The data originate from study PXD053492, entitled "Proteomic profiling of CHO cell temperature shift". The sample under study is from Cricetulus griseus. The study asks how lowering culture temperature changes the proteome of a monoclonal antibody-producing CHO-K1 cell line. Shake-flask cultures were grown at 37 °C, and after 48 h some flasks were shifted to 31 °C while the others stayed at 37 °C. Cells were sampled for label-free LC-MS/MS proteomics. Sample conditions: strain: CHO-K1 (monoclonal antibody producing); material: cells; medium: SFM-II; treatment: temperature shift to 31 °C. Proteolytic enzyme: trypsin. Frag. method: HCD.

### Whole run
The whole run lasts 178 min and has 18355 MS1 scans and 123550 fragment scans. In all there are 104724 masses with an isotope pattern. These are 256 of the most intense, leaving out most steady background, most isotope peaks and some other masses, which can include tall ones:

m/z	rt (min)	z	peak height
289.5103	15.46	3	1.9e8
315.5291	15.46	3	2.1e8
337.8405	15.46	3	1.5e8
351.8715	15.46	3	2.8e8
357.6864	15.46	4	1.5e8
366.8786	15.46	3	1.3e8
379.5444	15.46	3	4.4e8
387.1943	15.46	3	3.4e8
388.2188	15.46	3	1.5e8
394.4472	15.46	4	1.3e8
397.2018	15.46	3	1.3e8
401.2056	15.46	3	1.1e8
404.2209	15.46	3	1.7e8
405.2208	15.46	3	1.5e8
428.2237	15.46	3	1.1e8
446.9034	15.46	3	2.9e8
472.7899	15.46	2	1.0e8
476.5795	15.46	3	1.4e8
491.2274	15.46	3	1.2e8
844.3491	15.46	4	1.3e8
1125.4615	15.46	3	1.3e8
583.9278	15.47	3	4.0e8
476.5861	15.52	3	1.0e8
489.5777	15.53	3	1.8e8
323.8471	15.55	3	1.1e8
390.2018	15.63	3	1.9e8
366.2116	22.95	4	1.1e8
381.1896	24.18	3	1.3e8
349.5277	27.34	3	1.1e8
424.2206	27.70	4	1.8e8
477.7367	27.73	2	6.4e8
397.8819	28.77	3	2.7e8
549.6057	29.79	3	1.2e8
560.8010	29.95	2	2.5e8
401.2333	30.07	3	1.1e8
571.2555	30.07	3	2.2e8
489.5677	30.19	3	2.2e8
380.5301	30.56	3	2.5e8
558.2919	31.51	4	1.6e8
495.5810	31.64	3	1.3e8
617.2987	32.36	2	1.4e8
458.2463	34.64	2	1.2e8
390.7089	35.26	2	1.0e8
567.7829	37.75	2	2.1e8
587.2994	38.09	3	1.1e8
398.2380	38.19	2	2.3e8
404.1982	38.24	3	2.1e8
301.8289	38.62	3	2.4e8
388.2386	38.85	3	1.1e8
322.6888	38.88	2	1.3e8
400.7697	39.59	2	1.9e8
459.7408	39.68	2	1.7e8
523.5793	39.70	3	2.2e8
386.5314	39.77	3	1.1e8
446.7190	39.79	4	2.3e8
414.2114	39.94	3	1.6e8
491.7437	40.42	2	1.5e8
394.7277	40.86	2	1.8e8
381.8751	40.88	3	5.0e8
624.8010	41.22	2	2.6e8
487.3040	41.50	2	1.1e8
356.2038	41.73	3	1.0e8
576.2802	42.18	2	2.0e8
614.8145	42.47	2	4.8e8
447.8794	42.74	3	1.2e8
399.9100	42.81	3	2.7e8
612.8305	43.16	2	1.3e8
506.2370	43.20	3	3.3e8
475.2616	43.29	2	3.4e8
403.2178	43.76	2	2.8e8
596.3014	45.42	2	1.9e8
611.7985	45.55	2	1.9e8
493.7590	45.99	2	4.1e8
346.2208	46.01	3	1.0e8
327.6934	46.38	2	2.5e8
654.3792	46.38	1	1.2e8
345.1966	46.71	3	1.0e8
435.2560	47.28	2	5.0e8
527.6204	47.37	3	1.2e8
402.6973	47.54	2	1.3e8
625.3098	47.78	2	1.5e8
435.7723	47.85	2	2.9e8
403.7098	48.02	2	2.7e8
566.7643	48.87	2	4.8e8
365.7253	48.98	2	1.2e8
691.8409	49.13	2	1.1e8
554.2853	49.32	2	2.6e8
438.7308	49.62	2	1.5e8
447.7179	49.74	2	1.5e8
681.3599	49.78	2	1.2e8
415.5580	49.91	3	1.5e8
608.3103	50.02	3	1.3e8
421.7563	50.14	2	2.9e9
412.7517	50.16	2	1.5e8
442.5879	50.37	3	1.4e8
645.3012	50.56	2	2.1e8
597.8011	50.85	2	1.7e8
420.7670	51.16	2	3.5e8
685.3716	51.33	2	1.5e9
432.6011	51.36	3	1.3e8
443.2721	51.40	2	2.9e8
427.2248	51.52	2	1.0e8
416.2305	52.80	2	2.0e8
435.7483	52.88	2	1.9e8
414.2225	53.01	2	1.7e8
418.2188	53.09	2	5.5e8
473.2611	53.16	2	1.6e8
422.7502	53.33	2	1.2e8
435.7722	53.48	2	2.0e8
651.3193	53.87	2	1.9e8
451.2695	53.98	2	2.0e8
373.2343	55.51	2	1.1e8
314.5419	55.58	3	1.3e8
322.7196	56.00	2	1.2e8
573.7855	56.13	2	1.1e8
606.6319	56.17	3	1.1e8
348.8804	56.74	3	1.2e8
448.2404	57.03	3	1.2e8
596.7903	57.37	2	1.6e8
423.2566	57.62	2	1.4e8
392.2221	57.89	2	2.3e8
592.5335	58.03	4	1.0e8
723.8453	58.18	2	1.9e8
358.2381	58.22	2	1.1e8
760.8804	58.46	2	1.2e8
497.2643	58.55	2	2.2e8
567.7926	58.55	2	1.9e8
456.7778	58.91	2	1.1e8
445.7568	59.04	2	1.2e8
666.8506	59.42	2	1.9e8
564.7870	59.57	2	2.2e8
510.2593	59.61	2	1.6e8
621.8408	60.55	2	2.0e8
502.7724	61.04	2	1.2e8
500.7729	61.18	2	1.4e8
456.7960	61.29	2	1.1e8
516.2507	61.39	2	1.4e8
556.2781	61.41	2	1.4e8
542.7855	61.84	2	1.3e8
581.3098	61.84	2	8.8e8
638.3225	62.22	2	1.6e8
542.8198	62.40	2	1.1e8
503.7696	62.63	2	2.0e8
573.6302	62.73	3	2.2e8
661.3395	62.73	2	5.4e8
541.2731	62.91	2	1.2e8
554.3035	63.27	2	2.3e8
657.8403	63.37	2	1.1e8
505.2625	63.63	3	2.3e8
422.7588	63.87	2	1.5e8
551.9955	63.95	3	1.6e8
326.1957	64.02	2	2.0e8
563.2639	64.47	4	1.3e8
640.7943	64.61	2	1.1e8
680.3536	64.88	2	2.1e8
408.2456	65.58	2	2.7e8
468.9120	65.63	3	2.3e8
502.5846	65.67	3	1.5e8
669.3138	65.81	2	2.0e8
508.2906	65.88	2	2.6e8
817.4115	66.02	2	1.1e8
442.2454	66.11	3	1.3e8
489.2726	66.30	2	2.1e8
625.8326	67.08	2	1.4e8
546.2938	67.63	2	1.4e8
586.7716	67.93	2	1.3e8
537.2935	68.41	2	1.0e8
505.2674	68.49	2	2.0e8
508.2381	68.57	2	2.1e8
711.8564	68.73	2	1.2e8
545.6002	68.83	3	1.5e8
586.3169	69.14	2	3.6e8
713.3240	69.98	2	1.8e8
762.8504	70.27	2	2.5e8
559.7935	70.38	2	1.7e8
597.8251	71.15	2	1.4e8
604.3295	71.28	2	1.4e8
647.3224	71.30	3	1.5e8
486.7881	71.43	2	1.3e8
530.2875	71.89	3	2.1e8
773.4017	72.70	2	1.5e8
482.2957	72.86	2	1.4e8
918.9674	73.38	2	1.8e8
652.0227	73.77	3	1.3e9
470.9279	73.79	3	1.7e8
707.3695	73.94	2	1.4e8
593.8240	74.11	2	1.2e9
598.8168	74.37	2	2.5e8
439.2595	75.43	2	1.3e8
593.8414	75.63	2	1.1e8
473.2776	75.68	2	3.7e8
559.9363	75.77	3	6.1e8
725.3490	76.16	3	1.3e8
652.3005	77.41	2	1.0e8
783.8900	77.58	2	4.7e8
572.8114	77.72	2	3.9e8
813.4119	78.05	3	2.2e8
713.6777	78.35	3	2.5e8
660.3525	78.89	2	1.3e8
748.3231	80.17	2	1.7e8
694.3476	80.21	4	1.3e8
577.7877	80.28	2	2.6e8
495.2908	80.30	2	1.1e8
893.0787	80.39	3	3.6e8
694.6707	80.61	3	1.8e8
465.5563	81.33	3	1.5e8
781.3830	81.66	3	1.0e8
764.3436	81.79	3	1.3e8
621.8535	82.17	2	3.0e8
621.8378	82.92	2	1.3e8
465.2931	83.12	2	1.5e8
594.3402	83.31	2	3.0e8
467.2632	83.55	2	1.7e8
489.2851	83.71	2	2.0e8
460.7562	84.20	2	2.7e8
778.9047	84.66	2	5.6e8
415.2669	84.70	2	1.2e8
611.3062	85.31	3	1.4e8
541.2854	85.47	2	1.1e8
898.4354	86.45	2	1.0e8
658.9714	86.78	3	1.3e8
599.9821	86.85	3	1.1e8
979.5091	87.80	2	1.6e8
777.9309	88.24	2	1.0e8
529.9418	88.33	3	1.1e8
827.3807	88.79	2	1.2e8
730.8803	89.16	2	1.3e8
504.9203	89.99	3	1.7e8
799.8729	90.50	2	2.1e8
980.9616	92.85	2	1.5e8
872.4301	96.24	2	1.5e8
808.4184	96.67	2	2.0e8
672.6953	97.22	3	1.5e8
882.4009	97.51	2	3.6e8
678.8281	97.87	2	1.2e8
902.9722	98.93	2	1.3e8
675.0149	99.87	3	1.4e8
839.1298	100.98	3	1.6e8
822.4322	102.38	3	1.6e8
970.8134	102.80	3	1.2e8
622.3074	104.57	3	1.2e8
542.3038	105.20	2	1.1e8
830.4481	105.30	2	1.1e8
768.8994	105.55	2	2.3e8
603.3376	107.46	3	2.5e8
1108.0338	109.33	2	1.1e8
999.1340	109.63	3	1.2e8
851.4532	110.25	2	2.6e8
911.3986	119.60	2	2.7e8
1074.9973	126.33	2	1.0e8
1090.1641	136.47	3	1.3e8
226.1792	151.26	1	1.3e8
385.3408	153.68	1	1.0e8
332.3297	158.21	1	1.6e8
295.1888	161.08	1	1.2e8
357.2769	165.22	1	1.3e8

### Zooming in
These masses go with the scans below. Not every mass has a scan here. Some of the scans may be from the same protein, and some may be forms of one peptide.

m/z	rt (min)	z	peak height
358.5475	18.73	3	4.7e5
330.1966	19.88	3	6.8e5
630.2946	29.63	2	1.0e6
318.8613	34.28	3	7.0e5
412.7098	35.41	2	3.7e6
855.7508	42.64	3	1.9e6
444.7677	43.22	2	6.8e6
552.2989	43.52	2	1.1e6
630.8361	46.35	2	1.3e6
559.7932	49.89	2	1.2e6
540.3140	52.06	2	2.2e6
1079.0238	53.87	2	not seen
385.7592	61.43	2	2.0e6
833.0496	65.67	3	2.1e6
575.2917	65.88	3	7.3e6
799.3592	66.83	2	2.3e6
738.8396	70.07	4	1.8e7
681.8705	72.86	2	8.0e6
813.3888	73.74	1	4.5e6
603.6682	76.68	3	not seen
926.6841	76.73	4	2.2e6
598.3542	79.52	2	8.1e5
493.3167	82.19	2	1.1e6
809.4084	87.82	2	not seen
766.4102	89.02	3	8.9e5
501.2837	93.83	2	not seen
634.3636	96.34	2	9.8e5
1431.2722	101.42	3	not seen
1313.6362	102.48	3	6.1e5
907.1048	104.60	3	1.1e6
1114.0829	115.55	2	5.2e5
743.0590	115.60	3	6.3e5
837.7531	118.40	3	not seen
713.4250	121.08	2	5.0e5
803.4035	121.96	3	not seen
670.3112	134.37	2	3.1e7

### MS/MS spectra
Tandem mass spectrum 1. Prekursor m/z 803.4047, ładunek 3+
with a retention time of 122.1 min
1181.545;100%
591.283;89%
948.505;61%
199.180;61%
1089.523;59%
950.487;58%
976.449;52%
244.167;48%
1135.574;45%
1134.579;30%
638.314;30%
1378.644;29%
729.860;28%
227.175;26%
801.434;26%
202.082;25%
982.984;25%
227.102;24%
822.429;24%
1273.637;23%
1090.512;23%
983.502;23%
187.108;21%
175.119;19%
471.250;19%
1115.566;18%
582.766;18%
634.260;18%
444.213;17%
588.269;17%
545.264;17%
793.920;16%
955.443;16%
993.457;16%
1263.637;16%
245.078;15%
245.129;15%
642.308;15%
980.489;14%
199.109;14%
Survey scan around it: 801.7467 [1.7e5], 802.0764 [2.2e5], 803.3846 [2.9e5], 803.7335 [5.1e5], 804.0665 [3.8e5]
Interpreted peaks:
- b9, 1089.523
- y9, 950.487
- b8, 976.449
- y11, 1135.574
- y5, 638.314
- b13²⁺, 729.860
- y7, 822.429
- b11, 1273.637
- b9²⁺, 545.264
Top candidate: LREDDEAFLLANAGAALSQFEK 90%
From: Protein LZIC (Lzic, A0A8C2LVC8)
Probably co-isolated: LLDEWFTLDEVPK, charge 2, m/z 802.91; its peaks: b2 227.175, y2 244.167, y7 801.434, y8 948.505, y9 1134.579, y11 1378.644

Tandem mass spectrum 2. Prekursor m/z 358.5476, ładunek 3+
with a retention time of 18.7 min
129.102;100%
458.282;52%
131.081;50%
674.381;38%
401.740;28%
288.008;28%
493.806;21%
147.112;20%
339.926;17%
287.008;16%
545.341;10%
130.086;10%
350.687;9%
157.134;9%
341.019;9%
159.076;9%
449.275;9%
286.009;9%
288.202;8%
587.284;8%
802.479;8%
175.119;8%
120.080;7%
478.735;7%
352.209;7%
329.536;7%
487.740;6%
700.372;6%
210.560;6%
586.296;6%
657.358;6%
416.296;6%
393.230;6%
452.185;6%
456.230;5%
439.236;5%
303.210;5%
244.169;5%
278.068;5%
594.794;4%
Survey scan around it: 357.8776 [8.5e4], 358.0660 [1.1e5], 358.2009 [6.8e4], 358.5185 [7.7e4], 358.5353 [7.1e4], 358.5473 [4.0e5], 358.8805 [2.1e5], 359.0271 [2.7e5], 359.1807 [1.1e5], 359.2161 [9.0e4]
Interpreted peaks:
- y1-H2O, 129.102
- y7²⁺, 458.282
- a2, 131.081
- y5, 674.381
- y6²⁺, 401.740
- y8²⁺, 493.806
- y1, 147.112
- y4, 545.341
- y1-NH3, 130.086
- b2, 159.076
- y7-H2O²⁺, 449.275
- y6, 802.479
- y8³⁺, 329.536
- y5-NH3, 657.358
- y3, 416.296
- y6-NH3²⁺, 393.230
- y2, 303.210
- a3, 244.169
Top candidate: SALKEELRK 99%
From: Glutathione S-transferase omega (Gsto1, A0A9J7FQF3)

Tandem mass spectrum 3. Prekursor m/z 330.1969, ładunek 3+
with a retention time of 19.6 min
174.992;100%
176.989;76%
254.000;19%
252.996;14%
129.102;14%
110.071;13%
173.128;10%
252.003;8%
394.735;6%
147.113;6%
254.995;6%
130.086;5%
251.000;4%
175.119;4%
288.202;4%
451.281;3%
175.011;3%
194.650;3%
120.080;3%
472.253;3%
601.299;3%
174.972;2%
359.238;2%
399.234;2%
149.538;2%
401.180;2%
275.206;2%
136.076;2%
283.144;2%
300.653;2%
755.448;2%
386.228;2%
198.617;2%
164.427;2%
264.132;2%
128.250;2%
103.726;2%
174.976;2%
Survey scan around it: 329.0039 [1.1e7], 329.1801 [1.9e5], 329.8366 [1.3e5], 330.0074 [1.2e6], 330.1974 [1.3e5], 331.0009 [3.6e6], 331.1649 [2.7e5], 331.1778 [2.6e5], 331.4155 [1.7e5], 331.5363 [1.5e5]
Interpreted peaks:
- y1-H2O, 129.102
- a2, 173.128
- y6²⁺, 394.735
- y1, 147.113
- y1-NH3, 130.086
- y7²⁺, 451.281
- y3²⁺, 194.650
- b4, 472.253
- b5, 601.299
- y2, 275.206
- y6-NH3²⁺, 386.228
Top candidate: SIRDEIKK 90%
From: Enhancer of mRNA-decapping protein 4 (Edc4, A0A9J7FMR8)

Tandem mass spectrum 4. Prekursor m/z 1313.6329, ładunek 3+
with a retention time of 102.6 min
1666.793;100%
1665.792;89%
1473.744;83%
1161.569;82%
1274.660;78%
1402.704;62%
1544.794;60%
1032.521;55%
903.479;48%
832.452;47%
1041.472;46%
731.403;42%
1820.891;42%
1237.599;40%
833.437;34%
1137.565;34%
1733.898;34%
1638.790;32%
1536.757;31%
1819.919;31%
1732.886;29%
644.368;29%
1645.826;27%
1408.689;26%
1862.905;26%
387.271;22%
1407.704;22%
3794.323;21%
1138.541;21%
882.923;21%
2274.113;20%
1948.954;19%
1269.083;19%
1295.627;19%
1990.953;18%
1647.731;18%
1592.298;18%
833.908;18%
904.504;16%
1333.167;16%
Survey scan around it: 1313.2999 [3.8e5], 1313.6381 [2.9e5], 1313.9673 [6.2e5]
Interpreted peaks:
- b17 M+1, 1666.793
- b17, 1665.792
- y13, 1473.744
- y10, 1161.569
- y11, 1274.660
- y12, 1402.704
- y14, 1544.794
- y9, 1032.521
- y8, 903.479
- y7, 832.452
- b11, 1041.472
- y6, 731.403
- y34²⁺, 1820.891
- b13, 1237.599
- y21²⁺, 1137.565
- y16 M+1, 1733.898
- b16, 1536.757
- y17, 1819.919
- y16, 1732.886
- y5, 644.368
- y15, 1645.826
- y3, 387.271
- b15, 1407.704
- b12, 1138.541
- y21, 2274.113
- y18, 1948.954
- b26²⁺, 1269.083
- b20, 1990.953
- y29²⁺, 1592.298
Top candidate: LAGGGPGMDREPVGLEEPVEQ(deam)SSTAAQLEEATSQELVR 95%
From: a variant or close relative of Scaffold attachment factor B1 isoform X2 (Safb, A0A9J7FZ43)

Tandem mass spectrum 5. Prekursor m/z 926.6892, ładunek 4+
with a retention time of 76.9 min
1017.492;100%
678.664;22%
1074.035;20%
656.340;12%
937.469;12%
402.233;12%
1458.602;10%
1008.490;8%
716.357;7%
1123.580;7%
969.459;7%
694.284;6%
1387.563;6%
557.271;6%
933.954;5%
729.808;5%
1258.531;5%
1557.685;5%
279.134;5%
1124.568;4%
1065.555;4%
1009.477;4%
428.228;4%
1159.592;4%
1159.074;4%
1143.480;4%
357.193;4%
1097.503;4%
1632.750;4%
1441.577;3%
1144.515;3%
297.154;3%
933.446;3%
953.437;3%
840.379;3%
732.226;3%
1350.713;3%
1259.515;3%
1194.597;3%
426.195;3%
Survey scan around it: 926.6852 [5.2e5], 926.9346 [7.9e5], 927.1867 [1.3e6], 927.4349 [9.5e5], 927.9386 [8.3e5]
Interpreted peaks:
- y19²⁺, 1017.492
- y19³⁺, 678.664
- y20²⁺, 1074.035
- b6, 656.340
- y9, 937.469
- y4, 402.233
- b13, 1458.602
- y19-H2O²⁺, 1008.490
- y20³⁺, 716.357
- y21²⁺, 1123.580
- b12, 1387.563
- b5, 557.271
- y17²⁺ M+1, 933.954
- b11, 1258.531
- b14, 1557.685
- y10, 1065.555
- b4, 428.228
- y22²⁺, 1159.074
- b10, 1143.480
- b3, 357.193
- b13-NH3, 1441.577
- internal PAQ, 297.154
- y17²⁺, 933.446
- y13, 1350.713
- y11, 1194.597
- internal PAQE, 426.195
Top candidate: VAWAEVDENEDEAVIPAQEEEGVEKPAETHPTGK 90%
From: DDRGK domain-containing protein 1 (I79_005032, G3H437)

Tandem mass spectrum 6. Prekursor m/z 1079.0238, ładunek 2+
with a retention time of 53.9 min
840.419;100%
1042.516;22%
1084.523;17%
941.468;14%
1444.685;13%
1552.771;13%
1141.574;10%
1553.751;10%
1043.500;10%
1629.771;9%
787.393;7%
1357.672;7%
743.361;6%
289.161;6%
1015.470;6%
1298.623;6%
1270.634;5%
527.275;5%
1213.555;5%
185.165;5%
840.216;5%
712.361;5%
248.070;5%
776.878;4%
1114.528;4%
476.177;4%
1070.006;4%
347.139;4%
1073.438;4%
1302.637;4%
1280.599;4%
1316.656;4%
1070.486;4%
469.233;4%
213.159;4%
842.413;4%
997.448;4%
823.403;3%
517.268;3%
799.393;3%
Interpreted peaks:
- y7, 840.419
- y9, 1042.516
- y8, 941.468
- y13, 1444.685
- y10, 1141.574
- y15, 1629.771
- y12, 1357.672
- y6, 743.361
- y2, 289.161
- b10, 1015.470
- b13-H2O, 1298.623
- y11, 1270.634
- b5, 527.275
- a2, 185.165
- b7, 712.361
- b11, 1114.528
- p-NH3²⁺, 1070.006
- b2, 213.159
- b10-H2O, 997.448
- y7-NH3, 823.403
- y4, 517.268
- b8, 799.393
Top candidate: IVEGQGQSSEVTTPPEEVNR isolated at M+1 99%
From: plus-end-directed kinesin ATPase (LOC100770947, A0A8C2MVX9)

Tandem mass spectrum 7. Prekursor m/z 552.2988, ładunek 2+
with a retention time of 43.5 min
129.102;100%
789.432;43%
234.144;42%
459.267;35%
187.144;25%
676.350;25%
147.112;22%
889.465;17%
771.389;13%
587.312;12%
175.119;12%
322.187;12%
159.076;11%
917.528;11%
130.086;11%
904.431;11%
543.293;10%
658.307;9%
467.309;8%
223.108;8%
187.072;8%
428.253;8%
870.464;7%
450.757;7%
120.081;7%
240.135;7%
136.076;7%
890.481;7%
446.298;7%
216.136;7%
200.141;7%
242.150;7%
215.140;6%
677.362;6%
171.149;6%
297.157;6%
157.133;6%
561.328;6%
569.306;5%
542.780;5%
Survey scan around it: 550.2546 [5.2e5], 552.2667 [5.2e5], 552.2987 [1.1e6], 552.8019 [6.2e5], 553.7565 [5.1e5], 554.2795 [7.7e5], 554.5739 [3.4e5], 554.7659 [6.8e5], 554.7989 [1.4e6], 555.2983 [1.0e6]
Interpreted peaks:
- y1-H2O, 129.102
- y7, 789.432
- y2, 234.144
- y8²⁺, 459.267
- y6, 676.350
- y1, 147.112
- b7, 771.389
- a2, 159.076
- y8, 917.528
- y1-NH3, 130.086
- p-H2O²⁺, 543.293
- b6, 658.307
- b2, 187.072
- b4, 428.253
- b8, 870.464
- y8-NH3²⁺, 450.757
- y4, 446.298
- y2-H2O, 216.136
- b3-H2O, 297.157
- y5, 561.328
Top candidate: GEKLDDLVSK 99%
From: Synaptobrevin homolog YKT6 (Ykt6, A0A061IQ45)

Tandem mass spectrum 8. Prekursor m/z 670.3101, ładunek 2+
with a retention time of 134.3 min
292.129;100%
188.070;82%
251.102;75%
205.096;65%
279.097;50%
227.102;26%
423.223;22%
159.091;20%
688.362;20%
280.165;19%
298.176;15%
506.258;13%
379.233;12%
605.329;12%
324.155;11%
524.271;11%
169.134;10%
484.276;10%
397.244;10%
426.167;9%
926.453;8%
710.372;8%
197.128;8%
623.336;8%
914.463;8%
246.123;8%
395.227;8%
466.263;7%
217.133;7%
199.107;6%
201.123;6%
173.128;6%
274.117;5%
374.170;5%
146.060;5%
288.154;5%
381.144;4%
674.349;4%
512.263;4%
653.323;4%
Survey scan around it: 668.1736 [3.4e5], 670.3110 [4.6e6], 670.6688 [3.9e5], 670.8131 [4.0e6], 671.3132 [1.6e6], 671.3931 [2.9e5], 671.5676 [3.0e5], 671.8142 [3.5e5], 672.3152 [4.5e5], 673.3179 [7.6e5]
Interpreted peaks:
- y2, 292.129
- y1, 205.096
- immonium W, 159.091
- b5, 688.362
- y2-H2O, 274.117
- internal TVS, 288.154
Top candidate: ELKMWC(cam)TVSW 65%; alternatively anything else 35%
From: Enhancer of mRNA-decapping protein 4 (Edc4, A0A9J7FMR8), if the peptide is right

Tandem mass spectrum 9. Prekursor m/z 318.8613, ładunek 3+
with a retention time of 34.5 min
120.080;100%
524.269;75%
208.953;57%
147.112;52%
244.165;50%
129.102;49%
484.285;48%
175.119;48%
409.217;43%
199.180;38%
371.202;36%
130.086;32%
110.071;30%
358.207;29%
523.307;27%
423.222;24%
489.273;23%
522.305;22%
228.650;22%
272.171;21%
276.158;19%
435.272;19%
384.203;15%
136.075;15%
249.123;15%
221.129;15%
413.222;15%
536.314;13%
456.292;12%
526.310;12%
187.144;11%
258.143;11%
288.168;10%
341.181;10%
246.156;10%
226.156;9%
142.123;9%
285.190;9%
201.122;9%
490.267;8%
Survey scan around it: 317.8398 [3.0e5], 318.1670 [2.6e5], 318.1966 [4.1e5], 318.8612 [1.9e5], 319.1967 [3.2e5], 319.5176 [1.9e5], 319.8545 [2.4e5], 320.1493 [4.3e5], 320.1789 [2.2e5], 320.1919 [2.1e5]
Interpreted peaks:
- b2-NH3²⁺, 120.080
- y1, 147.112
- y2, 244.165
- y1-H2O, 129.102
- b4, 484.285
- b3, 371.202
- y1-NH3, 130.086
- y3, 358.207
- a4, 456.292
- y3-NH3, 341.181
- y2-H2O, 226.156
Top candidate: VRDLLNPK 99%
From: plus-end-directed kinesin ATPase (LOC100770947, A0A8C2MVX9)

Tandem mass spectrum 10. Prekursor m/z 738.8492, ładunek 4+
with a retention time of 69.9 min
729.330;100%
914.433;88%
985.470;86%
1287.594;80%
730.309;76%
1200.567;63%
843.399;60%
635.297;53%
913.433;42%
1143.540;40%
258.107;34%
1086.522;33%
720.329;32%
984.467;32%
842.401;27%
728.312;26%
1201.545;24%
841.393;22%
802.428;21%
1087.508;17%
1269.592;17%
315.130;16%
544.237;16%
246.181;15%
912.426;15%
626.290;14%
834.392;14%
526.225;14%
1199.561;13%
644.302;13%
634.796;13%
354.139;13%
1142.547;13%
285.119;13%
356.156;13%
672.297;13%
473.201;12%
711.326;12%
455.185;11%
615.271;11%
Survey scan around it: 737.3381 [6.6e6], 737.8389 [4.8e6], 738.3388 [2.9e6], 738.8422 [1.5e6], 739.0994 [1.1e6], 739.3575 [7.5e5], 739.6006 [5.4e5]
Interpreted peaks:
- y9-NH3, 914.433
- b25-H2O²⁺, 1287.594
- y8, 802.428
- y2, 246.181
- b16²⁺, 834.392
- y23-NH3²⁺, 1199.561
- y12-NH3²⁺, 634.796
- b3, 354.139
Top candidate: ESHSPEGSTATYHLLGPQEEGEGVVDVK 60%; alternatively anything else 40%
From: Peroxisomal membrane protein PEX14 (Pex14, A0A8C2N2E8), if the peptide is right

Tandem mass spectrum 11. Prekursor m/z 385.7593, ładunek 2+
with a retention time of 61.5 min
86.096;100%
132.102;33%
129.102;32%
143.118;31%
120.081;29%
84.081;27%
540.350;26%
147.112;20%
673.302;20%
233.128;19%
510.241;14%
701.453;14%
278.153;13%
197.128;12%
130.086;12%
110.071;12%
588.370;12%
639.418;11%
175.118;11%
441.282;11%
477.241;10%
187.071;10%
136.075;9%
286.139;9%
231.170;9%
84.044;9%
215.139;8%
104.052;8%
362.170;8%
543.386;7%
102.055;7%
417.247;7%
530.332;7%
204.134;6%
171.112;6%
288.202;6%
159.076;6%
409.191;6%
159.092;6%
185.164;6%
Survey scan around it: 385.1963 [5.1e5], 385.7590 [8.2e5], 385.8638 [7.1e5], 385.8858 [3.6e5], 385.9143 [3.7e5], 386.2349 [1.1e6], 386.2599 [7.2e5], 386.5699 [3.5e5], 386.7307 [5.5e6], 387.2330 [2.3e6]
Interpreted peaks:
- immonium L/I, 86.096
- y1-H2O, 129.102
- immonium K-NH3, 84.081
- y1, 147.112
- y1-NH3, 130.086
- y5, 543.386
- y2, 204.134
Top candidate: NLLLLGK 45%; alternatively VQLLLGK 15%; alternatively anything else 40%

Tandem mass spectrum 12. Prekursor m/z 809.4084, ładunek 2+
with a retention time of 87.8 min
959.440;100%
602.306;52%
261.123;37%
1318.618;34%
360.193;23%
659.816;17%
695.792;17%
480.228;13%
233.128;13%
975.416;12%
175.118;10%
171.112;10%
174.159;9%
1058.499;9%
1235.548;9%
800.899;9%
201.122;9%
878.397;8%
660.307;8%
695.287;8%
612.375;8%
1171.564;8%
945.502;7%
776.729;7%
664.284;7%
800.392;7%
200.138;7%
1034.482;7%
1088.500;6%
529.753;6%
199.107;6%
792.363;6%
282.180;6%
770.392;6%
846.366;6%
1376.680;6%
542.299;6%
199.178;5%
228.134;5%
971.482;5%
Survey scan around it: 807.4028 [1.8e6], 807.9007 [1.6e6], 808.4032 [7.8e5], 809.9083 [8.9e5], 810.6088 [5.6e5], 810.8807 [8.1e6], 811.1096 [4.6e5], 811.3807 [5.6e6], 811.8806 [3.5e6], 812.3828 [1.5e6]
Interpreted peaks:
- y8, 959.440
- internal PY, 261.123
- y11, 1318.618
- y11²⁺, 659.816
- y8²⁺, 480.228
- internal PY-CO, 233.128
- y1, 175.118
- y9, 1058.499
- p-NH3²⁺, 800.899
- b2, 201.122
- p-H2O²⁺, 800.392
- internal QV-CO, 200.138
- y9²⁺, 529.753
- b3-H2O, 282.180
- b5-H2O, 542.299
- internal QV, 228.134
Top candidate: LSVPYVPQVTDEDR 90%
From: Protein EFR3 homolog A (LOC103158858, A0A9J7K9S2)

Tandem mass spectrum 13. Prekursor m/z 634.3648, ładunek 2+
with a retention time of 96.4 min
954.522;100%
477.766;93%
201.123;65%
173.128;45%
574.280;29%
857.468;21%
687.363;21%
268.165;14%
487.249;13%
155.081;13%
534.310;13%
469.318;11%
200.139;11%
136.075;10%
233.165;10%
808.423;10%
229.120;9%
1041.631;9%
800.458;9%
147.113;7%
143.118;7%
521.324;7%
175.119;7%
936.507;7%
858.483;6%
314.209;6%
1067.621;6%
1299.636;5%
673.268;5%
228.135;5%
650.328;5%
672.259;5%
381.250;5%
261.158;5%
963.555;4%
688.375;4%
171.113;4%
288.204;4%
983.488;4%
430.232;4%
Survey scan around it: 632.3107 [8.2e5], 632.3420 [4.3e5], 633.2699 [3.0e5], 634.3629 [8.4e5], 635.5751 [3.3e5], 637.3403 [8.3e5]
Interpreted peaks:
- y10, 954.522
- y10²⁺, 477.766
- b2, 201.123
- a2, 173.128
- y6, 574.280
- y9, 857.468
- y7, 687.363
- internal LPG, 268.165
- y5, 487.249
- internal PG, 155.081
- y11²⁺, 534.310
- y8, 800.458
- y1, 147.113
- internal GL-CO, 143.118
- y10-H2O, 936.507
- b3, 314.209
- y11, 1067.621
- internal LLPG, 381.250
- internal GL, 171.113
- y4, 430.232
Top candidate: SLLPGLLSGPADK 99%
From: Enhancer of mRNA-decapping protein 4 (Edc4, A0A9J7FMR8)

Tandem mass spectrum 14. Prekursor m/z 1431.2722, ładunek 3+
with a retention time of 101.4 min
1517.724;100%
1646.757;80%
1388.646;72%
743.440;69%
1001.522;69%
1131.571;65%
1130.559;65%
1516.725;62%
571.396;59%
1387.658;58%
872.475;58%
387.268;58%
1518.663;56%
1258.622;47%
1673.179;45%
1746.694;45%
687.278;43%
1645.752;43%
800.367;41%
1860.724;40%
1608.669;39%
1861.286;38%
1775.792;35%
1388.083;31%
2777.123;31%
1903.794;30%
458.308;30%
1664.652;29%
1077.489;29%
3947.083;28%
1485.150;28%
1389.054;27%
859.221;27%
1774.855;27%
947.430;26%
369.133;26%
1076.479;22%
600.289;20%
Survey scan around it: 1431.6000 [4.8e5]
Interpreted peaks:
- y13 M+1, 1517.724
- y14 M+1, 1646.757
- y7, 743.440
- y9, 1001.522
- y10 M+1, 1131.571
- y10, 1130.559
- y13, 1516.725
- y5, 571.396
- y12, 1387.658
- y8, 872.475
- y3, 387.268
- y11, 1258.622
- y28²⁺, 1673.179
- y29²⁺, 1746.694
- b6, 687.278
- y14, 1645.752
- b7, 800.367
- y31²⁺, 1860.724
- y27²⁺, 1608.669
- y23²⁺, 1388.083
- y4, 458.308
- y28-NH3²⁺, 1664.652
- b9 M+1, 1077.489
- b8, 947.430
- b9, 1076.479
Top candidate: LAEEEDLFESC(cam)GHPEEEEEEEQ(deam)EEEQEEEGDLALVR 90%
From: Scaffold attachment factor B1 isoform X2 (Safb, A0A9J7FZ43)

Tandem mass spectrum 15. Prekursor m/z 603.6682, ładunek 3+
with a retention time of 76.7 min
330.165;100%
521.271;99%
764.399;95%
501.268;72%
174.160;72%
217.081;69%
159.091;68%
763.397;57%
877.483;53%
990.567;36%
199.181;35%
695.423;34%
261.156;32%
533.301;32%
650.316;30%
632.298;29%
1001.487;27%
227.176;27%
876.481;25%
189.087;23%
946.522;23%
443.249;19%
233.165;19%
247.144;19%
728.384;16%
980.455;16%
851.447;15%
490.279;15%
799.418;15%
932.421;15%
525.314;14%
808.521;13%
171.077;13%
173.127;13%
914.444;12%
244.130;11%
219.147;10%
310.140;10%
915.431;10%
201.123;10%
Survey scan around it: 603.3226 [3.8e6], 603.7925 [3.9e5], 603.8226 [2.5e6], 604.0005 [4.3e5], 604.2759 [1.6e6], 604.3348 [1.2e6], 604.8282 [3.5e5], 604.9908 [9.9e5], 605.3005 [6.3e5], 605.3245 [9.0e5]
Interpreted peaks:
- y4, 501.268
- immonium W, 159.091
- b6, 695.423
- y9, 1001.487
- y15²⁺, 876.481
- y6, 728.384
- internal KPLW, 525.314
- b7, 808.521
- y8, 914.444
Top candidate: GIKPLWISGENIPQEK 90%
From: Programmed cell death protein 2 (I79_012437, G3HNU2)
Probably co-isolated: TDLLLEPYNK, charge 2, m/z 603.32; its peaks: b2 217.081, y2 261.156, b3 330.165, b4 443.249, y4 521.271, y5 650.316, y6 763.397

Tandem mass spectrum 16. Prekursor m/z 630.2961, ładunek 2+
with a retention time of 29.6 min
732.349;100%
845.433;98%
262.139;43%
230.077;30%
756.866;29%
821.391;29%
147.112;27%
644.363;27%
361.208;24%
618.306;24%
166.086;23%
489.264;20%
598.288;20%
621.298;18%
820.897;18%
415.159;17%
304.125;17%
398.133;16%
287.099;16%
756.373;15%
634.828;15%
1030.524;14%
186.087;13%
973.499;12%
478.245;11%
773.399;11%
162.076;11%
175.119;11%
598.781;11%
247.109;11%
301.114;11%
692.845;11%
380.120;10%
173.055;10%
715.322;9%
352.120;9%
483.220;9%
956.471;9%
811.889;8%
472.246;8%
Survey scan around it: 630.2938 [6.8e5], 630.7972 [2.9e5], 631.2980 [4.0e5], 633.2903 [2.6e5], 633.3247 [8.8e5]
Interpreted peaks:
- y6, 732.349
- y7, 845.433
- y2, 262.139
- b3, 230.077
- y1, 147.112
- y3, 361.208
- y5, 618.306
- y4, 489.264
- p-H2O²⁺, 621.298
- b5, 415.159
- b5-NH3, 398.133
- b4, 287.099
- y9, 1030.524
- internal GQ, 186.087
- y8, 973.499
- y8-H2O²⁺, 478.245
- internal DGQ, 301.114
- internal GD, 173.055
- y6-NH3, 715.322
- y8-NH3, 956.471
- y4-NH3, 472.246
Top candidate: GGDGQINEQVDK 99%
From: Peroxisomal membrane protein PEX14 (Pex14, A0A8C2N2E8)

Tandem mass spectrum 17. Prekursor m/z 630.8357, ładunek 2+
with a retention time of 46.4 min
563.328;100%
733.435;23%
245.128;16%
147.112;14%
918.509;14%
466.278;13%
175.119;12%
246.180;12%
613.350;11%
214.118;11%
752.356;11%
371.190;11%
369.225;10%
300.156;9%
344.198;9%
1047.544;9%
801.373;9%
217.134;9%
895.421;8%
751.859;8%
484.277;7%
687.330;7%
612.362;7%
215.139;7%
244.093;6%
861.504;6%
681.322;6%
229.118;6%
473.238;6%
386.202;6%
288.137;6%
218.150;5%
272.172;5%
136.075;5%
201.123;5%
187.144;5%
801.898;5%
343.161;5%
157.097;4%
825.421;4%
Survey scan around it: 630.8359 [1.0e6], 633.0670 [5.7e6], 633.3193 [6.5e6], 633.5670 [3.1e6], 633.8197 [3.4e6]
Interpreted peaks:
- y5, 563.328
- y7, 733.435
- y9, 918.509
- y4, 466.278
- y1, 175.119
- b2, 214.118
- y3, 369.225
- y10, 1047.544
- internal NE, 244.093
- y8, 861.504
- b7-NH3, 681.322
- y2, 272.172
- b3, 343.161
Top candidate: VNEGQGLPPPPR 99%
From: a variant or close relative of Scaffold attachment factor B1 isoform X2 (Safb, A0A9J7FZ43)

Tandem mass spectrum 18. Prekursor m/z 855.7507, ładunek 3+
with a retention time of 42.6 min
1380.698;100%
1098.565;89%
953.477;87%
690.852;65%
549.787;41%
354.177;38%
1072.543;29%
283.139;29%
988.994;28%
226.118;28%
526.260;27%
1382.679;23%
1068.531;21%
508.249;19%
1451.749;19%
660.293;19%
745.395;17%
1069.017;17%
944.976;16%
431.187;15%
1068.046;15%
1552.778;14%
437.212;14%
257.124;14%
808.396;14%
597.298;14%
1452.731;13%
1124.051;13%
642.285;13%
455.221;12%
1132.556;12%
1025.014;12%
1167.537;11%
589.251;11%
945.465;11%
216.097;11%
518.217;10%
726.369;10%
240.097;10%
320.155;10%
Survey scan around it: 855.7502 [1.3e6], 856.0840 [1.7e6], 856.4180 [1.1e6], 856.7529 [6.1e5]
Interpreted peaks:
- y13, 1380.698
- y10, 1098.565
- y18²⁺, 953.477
- y13²⁺, 690.852
- y10²⁺, 549.787
- internal PQQ, 354.177
- internal PGQ, 283.139
- y19²⁺, 988.994
- internal PQ, 226.118
- internal PQQTA, 526.260
- internal PGQPQ, 508.249
- b7, 660.293
- y7, 745.395
- b4, 431.187
- y15, 1552.778
- internal QQ, 257.124
- b7-H2O, 642.285
- internal PQQT, 455.221
- b12-H2O, 1167.537
- b6, 589.251
- internal SQ, 216.097
- b5, 518.217
- y14²⁺, 726.369
Top candidate: SSQQSAAPQQTAPGQPQQGSFVAHK 90%
From: Zinc finger CCCH domain-containing protein 18 isoform X1 (Zc3h18, A0A9J7FTE6)

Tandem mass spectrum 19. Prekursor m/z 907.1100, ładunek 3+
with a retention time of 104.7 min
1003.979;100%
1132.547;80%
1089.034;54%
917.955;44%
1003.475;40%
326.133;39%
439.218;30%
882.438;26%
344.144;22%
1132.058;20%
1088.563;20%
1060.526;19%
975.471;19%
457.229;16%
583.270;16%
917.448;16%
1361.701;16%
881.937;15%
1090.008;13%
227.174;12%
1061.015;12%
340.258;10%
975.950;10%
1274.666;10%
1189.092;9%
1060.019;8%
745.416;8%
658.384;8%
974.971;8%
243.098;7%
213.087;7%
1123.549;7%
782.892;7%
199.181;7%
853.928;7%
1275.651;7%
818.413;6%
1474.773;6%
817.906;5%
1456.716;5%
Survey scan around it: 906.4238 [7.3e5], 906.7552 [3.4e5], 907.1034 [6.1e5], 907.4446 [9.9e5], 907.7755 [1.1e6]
Interpreted peaks:
- y22²⁺, 1003.475
- b3-H2O, 326.133
- b4-H2O, 439.218
- y19²⁺ M+1, 882.438
- b3, 344.144
- y25²⁺, 1132.058
- y23²⁺ M+1, 1060.526
- b4, 457.229
- b6-H2O, 583.270
- y20²⁺, 917.448
- y19²⁺, 881.937
- y23²⁺, 1060.019
- y21²⁺, 974.971
- b2, 243.098
- y25-NH3²⁺, 1123.549
- y12-H2O, 1275.651
- y17²⁺ M+1, 818.413
- y17²⁺, 817.906
Top candidate: (ac)-AETLSGLGDAGAAGAAAVSSAASETETRR 90%
From: Scaffold attachment factor B1 isoform X2 (Safb, A0A9J7FZ43)

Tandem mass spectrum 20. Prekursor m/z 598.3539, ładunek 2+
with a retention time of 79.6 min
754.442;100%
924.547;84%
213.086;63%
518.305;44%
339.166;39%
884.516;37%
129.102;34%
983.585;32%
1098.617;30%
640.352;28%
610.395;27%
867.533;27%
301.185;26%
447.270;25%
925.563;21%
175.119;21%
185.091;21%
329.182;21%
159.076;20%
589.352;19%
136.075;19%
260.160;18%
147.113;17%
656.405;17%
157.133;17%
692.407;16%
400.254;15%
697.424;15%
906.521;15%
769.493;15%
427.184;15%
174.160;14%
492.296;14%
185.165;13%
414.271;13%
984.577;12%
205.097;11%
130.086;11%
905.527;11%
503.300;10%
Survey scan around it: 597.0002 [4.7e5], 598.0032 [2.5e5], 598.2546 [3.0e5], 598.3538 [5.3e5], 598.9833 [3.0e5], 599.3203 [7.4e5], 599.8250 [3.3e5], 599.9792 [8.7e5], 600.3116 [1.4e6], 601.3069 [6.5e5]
Interpreted peaks:
- y8, 754.442
- y10, 924.547
- y1-H2O, 129.102
- y6, 610.395
- y9, 867.533
- a4, 301.185
- b4, 329.182
- b2, 159.076
- p-H2O²⁺, 589.352
- y1, 147.113
- y4, 400.254
- y7, 697.424
- y1-NH3, 130.086
Top candidate: TGLGLGSPLGPVK 99%
From: SURP and G-patch domain-containing protein 1 (Sugp1, A0A8C2MSA0)

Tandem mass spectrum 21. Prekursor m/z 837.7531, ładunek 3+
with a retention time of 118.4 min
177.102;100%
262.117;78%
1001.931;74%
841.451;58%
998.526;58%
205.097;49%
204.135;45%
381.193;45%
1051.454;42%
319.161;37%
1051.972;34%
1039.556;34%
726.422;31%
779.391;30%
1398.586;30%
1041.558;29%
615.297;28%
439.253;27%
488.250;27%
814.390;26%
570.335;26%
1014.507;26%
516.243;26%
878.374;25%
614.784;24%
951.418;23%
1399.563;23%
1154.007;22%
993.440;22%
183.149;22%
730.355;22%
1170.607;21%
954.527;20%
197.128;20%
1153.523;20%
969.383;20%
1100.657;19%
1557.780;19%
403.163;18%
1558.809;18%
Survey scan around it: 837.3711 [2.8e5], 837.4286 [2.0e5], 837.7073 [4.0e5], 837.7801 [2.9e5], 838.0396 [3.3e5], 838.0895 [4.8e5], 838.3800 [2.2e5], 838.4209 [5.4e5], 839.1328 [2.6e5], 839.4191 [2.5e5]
Interpreted peaks:
- y8, 841.451
- y7, 726.422
- y10, 1041.558
- y5, 570.335
- y11, 1170.607
- y9, 954.527
- b3, 403.163
Top candidate: C(cam)LEVLQANDNALESLDGVANLPR 90%
From: Geranylgeranyl transferase type-2 subunit alpha (Rabggta, G3HDD1)

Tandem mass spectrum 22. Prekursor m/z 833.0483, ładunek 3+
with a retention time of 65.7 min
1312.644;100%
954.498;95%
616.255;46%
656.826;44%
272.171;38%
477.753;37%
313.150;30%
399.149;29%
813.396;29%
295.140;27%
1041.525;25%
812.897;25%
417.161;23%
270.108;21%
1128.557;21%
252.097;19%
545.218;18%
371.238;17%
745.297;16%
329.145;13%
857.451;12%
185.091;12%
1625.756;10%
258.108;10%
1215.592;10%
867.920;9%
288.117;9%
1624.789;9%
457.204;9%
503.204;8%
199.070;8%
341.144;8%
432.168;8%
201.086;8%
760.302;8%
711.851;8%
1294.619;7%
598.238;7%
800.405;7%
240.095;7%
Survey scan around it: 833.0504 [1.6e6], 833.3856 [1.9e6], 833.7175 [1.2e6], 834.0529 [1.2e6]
Interpreted peaks:
- y13, 1312.644
- y9, 954.498
- b6, 616.255
- y13²⁺, 656.826
- y2, 272.171
- y9²⁺, 477.753
- internal QPS, 313.150
- b4-H2O, 399.149
- y16²⁺ M+1, 813.396
- internal QPS-H2O, 295.140
- y10, 1041.525
- y16²⁺, 812.897
- b4, 417.161
- b3-H2O, 270.108
- y11, 1128.557
- b5, 545.218
- y3, 371.238
- b7, 745.297
- internal EQA, 329.145
- y8, 857.451
- internal PS, 185.091
- internal EQ, 258.108
- y12, 1215.592
- y17-H2O²⁺, 867.920
- b3, 288.117
- y16, 1624.789
- internal QAEQ, 457.204
- internal SSEQ, 432.168
- b2, 201.086
- y14-H2O²⁺, 711.851
- internal EQ-H2O, 240.095
Top candidate: (ac)-ASSEQAEQPSQPSSSPGSENVVPR 99%
From: Peroxisomal membrane protein PEX14 (Pex14, A0A8C2N2E8)

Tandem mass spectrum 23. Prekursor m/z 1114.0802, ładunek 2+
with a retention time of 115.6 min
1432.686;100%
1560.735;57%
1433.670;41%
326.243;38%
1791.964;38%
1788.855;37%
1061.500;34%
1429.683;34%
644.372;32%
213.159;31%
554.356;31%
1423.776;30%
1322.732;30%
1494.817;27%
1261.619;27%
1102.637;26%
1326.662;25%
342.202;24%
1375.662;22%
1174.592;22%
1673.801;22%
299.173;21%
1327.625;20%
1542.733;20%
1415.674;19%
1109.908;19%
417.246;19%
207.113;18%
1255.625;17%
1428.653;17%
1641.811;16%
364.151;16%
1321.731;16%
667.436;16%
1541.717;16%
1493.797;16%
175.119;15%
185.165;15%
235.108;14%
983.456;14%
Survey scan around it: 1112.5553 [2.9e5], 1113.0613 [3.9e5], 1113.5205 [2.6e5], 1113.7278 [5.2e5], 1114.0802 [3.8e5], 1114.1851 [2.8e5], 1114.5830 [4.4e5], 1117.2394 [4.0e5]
Interpreted peaks:
- y13, 1432.686
- y14, 1560.735
- b3, 326.243
- y16, 1788.855
- y9, 1061.500
- y6, 644.372
- b2, 213.159
- b5, 554.356
- y11, 1261.619
- internal LLD, 342.202
- y12, 1375.662
- y10, 1174.592
- internal LQG, 299.173
- y14-H2O, 1542.733
- y13-NH3, 1415.674
- y3, 417.246
- b6, 667.436
- y1, 175.119
- a2, 185.165
Top candidate: LVLLDLQGNSLC(cam)QEGGILER 90%
From: Geranylgeranyl transferase type-2 subunit alpha (Rabggta, G3HDD1)

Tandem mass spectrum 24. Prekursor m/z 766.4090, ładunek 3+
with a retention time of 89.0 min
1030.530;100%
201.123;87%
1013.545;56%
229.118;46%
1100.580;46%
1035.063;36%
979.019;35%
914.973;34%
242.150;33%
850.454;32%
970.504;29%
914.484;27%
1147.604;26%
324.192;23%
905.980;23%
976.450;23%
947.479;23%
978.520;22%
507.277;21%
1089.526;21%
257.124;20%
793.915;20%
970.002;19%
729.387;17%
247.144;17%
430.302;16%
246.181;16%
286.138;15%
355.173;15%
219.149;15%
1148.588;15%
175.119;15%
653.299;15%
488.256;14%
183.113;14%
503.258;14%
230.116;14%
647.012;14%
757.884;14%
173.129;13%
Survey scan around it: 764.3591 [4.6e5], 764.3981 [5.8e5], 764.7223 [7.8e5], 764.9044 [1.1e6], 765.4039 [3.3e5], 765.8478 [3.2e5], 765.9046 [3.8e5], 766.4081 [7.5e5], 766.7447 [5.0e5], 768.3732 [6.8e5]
Interpreted peaks:
- a2, 201.123
- y9, 1013.545
- b2, 229.118
- y10, 1100.580
- y18²⁺, 1035.063
- y17²⁺ M+1, 979.019
- internal LQ, 242.150
- y15²⁺, 850.454
- b17²⁺ M+1, 970.504
- y16²⁺, 914.484
- b3-H2O, 324.192
- y16-NH3²⁺, 905.980
- y17²⁺, 978.520
- y9²⁺, 507.277
- internal QQ, 257.124
- y14²⁺, 793.915
- b17²⁺, 970.002
- y13²⁺, 729.387
- y4, 430.302
- y2, 246.181
Top candidate: EVLQQLETQKSPEELDALVK 99%
From: Geranylgeranyl transferase type-2 subunit alpha (Rabggta, G3HDD1)

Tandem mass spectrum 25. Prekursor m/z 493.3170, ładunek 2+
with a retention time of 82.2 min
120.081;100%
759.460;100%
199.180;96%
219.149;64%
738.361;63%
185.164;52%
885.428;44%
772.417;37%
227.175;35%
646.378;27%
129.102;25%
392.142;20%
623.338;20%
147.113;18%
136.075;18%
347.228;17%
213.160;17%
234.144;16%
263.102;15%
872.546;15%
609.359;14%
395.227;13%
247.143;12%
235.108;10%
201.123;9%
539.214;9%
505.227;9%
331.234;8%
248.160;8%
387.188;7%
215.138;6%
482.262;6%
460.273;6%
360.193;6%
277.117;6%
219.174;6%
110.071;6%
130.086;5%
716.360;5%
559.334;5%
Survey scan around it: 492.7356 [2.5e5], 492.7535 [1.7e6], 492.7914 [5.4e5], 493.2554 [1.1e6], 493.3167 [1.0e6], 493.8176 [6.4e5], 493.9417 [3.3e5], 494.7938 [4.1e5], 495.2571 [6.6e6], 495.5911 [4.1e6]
Interpreted peaks:
- y7, 759.460
- a2, 199.180
- b2, 227.175
- y6, 646.378
- y1-H2O, 129.102
- y1, 147.113
- y8, 872.546
- y3, 331.234
- internal SVEA, 387.188
- y4, 460.273
- y1-NH3, 130.086
Top candidate: IILSVEALK 99%
From: Protein FAM45A-like protein (H671_3g8956, A0A061IBF8)

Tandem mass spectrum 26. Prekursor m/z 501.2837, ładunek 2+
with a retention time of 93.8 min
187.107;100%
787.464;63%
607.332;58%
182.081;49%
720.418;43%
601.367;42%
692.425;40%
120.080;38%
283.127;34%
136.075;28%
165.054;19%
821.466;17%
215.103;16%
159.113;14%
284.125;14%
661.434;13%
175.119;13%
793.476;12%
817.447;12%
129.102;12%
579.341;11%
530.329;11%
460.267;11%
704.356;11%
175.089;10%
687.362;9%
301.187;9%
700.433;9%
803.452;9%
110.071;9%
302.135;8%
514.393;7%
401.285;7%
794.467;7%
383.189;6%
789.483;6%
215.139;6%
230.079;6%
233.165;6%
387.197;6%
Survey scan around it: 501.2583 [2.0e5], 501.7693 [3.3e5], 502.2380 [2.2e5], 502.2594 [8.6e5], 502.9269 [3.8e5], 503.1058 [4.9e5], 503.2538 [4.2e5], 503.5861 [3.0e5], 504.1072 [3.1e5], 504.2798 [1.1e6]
Interpreted peaks:
- a2, 187.107
- y7, 787.464
- y5, 601.367
- b2, 215.103
- b3-H2O, 284.125
- y1, 175.119
- y4, 530.329
- y5²⁺, 301.187
- y6, 700.433
- b3, 302.135
- y3, 401.285
- b4-H2O, 383.189
Top candidate: DVSVAELLR 99%
From: DNA-directed RNA polymerase III subunit RPC4 (Polr3d, G3GUY1)

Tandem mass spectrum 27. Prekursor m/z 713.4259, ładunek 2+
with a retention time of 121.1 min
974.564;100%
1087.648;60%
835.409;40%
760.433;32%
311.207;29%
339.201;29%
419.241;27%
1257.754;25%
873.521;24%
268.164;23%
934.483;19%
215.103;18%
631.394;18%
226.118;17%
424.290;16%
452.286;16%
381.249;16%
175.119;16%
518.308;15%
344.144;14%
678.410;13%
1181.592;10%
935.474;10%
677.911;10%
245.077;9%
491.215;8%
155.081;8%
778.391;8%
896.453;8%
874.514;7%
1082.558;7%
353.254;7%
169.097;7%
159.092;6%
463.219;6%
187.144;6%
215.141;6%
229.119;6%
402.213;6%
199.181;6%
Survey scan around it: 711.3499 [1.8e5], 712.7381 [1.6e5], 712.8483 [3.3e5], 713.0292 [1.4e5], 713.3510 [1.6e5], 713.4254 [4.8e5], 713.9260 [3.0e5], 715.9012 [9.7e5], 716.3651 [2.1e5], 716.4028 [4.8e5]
Interpreted peaks:
- y8, 974.564
- y9, 1087.648
- y6, 760.433
- a4, 311.207
- b4, 339.201
- y3, 419.241
- y11, 1257.754
- y7, 873.521
- internal PGL, 268.164
- y5, 631.394
- b3, 226.118
- a5, 424.290
- b5, 452.286
- internal PGLI, 381.249
- y1, 175.119
- y4, 518.308
- y12²⁺ M+1, 678.410
- y12²⁺, 677.911
- internal PG, 155.081
- b2, 169.097
- internal IT-CO, 187.144
- internal IT, 215.141
- y3-NH3, 402.213
Top candidate: APGLITLEIVPFR 99%
From: Bifunctional 3'-phosphoadenosine 5'-phosphosulfate synthase 1 (LOC118238042, A0A8C2MWZ9)

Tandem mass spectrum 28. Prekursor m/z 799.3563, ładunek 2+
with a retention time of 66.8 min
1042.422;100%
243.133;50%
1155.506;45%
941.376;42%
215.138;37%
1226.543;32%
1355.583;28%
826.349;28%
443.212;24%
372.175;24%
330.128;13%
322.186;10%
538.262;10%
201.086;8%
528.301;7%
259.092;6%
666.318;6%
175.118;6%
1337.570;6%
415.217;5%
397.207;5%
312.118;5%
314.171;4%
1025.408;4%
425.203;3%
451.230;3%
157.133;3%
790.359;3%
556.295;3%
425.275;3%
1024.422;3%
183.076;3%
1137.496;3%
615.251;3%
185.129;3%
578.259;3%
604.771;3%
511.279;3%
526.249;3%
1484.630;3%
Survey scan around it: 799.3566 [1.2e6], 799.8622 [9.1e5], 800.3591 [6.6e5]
Interpreted peaks:
- y8, 1042.422
- b2, 243.133
- y9, 1155.506
- y7, 941.376
- a2, 215.138
- y10, 1226.543
- y11, 1355.583
- y6, 826.349
- b4, 443.212
- b3, 372.175
- internal EEA, 330.128
- y2, 322.186
- y4, 538.262
- internal EA, 201.086
- a5, 528.301
- internal EE, 259.092
- y5, 666.318
- y1, 175.118
- y11-H2O, 1337.570
- a4, 415.217
- internal EEA-H2O, 312.118
- internal EAL, 314.171
- b4-H2O, 425.203
- y3, 451.230
- internal AL-CO, 157.133
- p-H2O²⁺, 790.359
- b5, 556.295
- internal EA-H2O, 183.076
- y9-H2O, 1137.496
- internal AL, 185.129
- y9²⁺, 578.259
- y10-H2O²⁺, 604.771
- y12, 1484.630
Top candidate: LEEALTDC(cam)QSEFR 99%
From: Glutathione S-transferase omega (Gsto1, A0A9J7FQF3)

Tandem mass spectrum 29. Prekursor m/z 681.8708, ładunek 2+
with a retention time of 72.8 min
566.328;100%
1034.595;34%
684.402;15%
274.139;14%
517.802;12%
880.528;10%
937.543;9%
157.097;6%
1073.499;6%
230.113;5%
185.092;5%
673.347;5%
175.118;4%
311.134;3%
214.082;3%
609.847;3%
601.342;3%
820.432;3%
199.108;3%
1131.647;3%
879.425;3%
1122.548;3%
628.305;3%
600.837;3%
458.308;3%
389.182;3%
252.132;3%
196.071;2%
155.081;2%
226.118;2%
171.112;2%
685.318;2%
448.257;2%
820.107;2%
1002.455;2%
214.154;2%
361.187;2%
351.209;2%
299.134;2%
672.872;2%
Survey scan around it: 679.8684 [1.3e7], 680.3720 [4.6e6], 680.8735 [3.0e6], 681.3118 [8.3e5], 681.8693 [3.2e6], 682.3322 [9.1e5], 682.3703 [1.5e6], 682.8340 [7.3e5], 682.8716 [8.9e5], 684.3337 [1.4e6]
Interpreted peaks:
- y11²⁺, 566.328
- y10, 1034.595
- y6, 684.402
- y10²⁺, 517.802
- y8, 880.528
- y9, 937.543
- internal SP-CO, 157.097
- internal SP, 185.092
- y1, 175.118
- b4-H2O, 311.134
- b3-H2O, 214.082
- y12²⁺, 609.847
- y12-H2O²⁺ M+1, 601.342
- y11, 1131.647
- y12-H2O²⁺, 600.837
- y4, 458.308
- internal PPG, 252.132
- internal PG, 155.081
- internal GL, 171.112
- internal PPGPV, 448.257
Top candidate: GSSPPGPVPEGLIR 99%
From: Glutathione S-transferase omega (Gsto1, A0A9J7FQF3)

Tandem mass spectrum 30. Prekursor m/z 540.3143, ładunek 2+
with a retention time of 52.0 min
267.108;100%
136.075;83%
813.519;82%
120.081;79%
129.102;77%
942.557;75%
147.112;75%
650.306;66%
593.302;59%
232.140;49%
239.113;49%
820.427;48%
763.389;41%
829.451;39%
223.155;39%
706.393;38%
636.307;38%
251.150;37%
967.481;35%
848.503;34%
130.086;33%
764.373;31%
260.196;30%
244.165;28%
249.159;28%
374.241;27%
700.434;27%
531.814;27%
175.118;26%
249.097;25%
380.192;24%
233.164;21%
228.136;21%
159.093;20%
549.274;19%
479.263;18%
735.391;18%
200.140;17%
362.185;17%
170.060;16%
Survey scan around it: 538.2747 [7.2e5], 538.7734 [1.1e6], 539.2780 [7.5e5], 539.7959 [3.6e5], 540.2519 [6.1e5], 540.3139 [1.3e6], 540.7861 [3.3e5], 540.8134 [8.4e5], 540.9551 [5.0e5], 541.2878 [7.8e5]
Interpreted peaks:
- b2, 267.108
- y7, 813.519
- y1-H2O, 129.102
- y8, 942.557
- y1, 147.112
- b5, 593.302
- a2, 239.113
- b7, 820.427
- b6, 706.393
- y1-NH3, 130.086
- y2, 260.196
- y4²⁺, 244.165
- y3, 374.241
- y6, 700.434
- b2-H2O, 249.097
- b3, 380.192
- internal NI, 228.136
- b4, 479.263
- internal NI-CO, 200.140
- b3-H2O, 362.185
Top candidate: HEIVNINLK 99%
From: Glutathione S-transferase omega (Gsto1, A0A9J7FQF3)

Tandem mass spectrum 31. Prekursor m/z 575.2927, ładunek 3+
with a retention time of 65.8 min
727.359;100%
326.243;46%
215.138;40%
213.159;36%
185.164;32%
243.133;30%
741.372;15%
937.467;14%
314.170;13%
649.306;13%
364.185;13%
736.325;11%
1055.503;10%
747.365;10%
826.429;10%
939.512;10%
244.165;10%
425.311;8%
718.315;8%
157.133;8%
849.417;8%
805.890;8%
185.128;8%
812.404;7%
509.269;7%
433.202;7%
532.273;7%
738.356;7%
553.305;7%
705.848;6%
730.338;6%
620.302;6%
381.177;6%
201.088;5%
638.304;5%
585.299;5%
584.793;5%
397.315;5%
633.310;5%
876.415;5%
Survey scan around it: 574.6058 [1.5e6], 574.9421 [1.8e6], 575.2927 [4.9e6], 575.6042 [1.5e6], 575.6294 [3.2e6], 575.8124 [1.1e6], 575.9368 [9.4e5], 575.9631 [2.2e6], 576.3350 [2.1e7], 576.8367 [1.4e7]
Interpreted peaks:
- a2, 215.138
- b2, 243.133
- y13²⁺, 741.372
- b3, 314.170
- y11²⁺, 649.306
- y9, 1055.503
- y2, 244.165
- y14²⁺, 805.890
- y7, 812.404
- y5, 553.305
- y12²⁺, 705.848
- y10²⁺ M+1, 585.299
- y10²⁺, 584.793
Top candidate: LEALELNEC(cam)VAHTPK 99%
From: Glutathione S-transferase omega (Gsto1, A0A9J7FQF3)
Probably co-isolated: ERDFTSLENTVEER, charge 3, m/z 575.60; its peaks: y3 433.202, y4 532.273, b6 736.325, y6 747.365

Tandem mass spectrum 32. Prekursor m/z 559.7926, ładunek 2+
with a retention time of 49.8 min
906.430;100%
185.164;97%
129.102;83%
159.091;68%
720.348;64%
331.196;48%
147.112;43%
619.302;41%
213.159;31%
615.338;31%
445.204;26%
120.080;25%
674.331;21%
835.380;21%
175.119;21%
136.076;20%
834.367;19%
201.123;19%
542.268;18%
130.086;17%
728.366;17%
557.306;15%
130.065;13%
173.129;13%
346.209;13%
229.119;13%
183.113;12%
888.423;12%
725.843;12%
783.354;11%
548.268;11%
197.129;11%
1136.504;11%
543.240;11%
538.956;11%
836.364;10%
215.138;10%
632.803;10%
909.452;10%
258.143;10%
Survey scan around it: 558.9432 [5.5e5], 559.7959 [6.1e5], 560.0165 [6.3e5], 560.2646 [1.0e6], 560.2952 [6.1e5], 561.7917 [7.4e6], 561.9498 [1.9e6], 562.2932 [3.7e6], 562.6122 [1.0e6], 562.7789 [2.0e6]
Interpreted peaks:
- y8, 906.430
- a2, 185.164
- y1-H2O, 129.102
- immonium W, 159.091
- y7, 720.348
- y1, 147.112
- y6, 619.302
- b2, 213.159
- y8-NH3²⁺, 445.204
- y1-NH3, 130.086
- y3, 346.209
- y8-H2O, 888.423
- y5, 548.268
- y2-NH3, 258.143
Top candidate: VIWTASDAQK 99%
From: Geranylgeranyl transferase type-2 subunit alpha (Rabggta, G3HDD1)

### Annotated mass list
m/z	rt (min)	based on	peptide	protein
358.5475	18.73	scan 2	SALKEELRK	Gsto1
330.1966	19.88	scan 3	SIRDEIKK	Edc4
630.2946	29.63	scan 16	GGDGQINEQVDK	Pex14
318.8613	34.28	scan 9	VRDLLNPK	plus-end-directed kinesin ATPase (A0A8C2MVX9)
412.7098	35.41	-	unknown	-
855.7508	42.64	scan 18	SSQQSAAPQQTAPGQPQQGSFVAHK	Zc3h18
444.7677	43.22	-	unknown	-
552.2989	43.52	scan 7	GEKLDDLVSK	Ykt6
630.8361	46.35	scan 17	VNEGQGLPPPPR	a variant or close relative of Safb
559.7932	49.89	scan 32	VIWTASDAQK	Rabggta
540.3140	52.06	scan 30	HEIVNINLK	Gsto1
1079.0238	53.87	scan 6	IVEGQGQSSEVTTPPEEVNR isolated at M+1	plus-end-directed kinesin ATPase (A0A8C2MVX9)
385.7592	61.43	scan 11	NLLLLGK (only a guess)	-
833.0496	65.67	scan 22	(ac)-ASSEQAEQPSQPSSSPGSENVVPR	Pex14
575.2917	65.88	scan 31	LEALELNEC(cam)VAHTPK	Gsto1
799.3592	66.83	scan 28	LEEALTDC(cam)QSEFR	Gsto1
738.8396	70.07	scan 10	ESHSPEGSTATYHLLGPQEEGEGVVDVK (uncertain)	Pex14, if the peptide is right
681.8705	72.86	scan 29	GSSPPGPVPEGLIR	Gsto1
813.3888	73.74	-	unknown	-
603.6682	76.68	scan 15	GIKPLWISGENIPQEK	Programmed cell death protein 2 (G3HNU2)
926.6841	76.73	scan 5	VAWAEVDENEDEAVIPAQEEEGVEKPAETHPTGK	DDRGK domain-containing protein 1 (G3H437)
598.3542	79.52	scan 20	TGLGLGSPLGPVK	Sugp1
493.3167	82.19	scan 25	IILSVEALK	Protein FAM45A-like protein (A0A061IBF8)
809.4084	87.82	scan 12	LSVPYVPQVTDEDR	Protein EFR3 homolog A (A0A9J7K9S2)
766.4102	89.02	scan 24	EVLQQLETQKSPEELDALVK	Rabggta
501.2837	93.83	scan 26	DVSVAELLR	Polr3d
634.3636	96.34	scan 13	SLLPGLLSGPADK	Edc4
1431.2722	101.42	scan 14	LAEEEDLFESC(cam)GHPEEEEEEEQ(deam)EEEQEEEGDLALVR	Safb
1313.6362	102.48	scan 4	LAGGGPGMDREPVGLEEPVEQ(deam)SSTAAQLEEATSQELVR	a variant or close relative of Safb
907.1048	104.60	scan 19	(ac)-AETLSGLGDAGAAGAAAVSSAASETETRR	Safb
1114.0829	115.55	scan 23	LVLLDLQGNSLC(cam)QEGGILER	Rabggta
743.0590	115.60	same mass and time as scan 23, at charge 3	LVLLDLQGNSLC(cam)QEGGILER	Rabggta
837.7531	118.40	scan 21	C(cam)LEVLQANDNALESLDGVANLPR	Rabggta
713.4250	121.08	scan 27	APGLITLEIVPFR	Bifunctional 3'-phosphoadenosine 5'-phosphosulfate synthase 1 (A0A8C2MWZ9)
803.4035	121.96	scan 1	LREDDEAFLLANAGAALSQFEK	Lzic
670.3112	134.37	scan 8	ELKMWC(cam)TVSW (uncertain)	Edc4, if the peptide is right

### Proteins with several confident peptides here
- Scans 2, 28, 29, 30 and 31: 5 peptides of Glutathione S-transferase omega (Gsto1, A0A9J7FQF3). These scans cover residues 12-25, 49-57, 139-147, 152-164 and 183-197 of its 240 residues.
- Scans 3 and 13: 2 peptides of Enhancer of mRNA-decapping protein 4 (Edc4, A0A9J7FMR8). These scans cover residues 697-709 and 1061-1068 of its 1420 residues. Scan 8 may belong here too.
- Scans 4, 14, 17 and 19: 4 peptides of Scaffold attachment factor B1 isoform X2 (Safb, A0A9J7FZ43) or of its close relatives.
- Scans 6 and 9: 2 peptides of plus-end-directed kinesin ATPase (LOC100770947, A0A8C2MVX9). These scans cover residues 154-161 and 1065-1084 of its 1818 residues.
- Scans 16 and 22: 2 peptides of Peroxisomal membrane protein PEX14 (Pex14, A0A8C2N2E8). These scans cover residues 2-25 and 353-364 of its 378 residues. Scan 10 may belong here too.
- Scans 21, 23, 24 and 32: 4 peptides of Geranylgeranyl transferase type-2 subunit alpha (Rabggta, G3HDD1). These scans cover residues 71-90, 320-329, 487-509 and 535-554 of its 567 residues.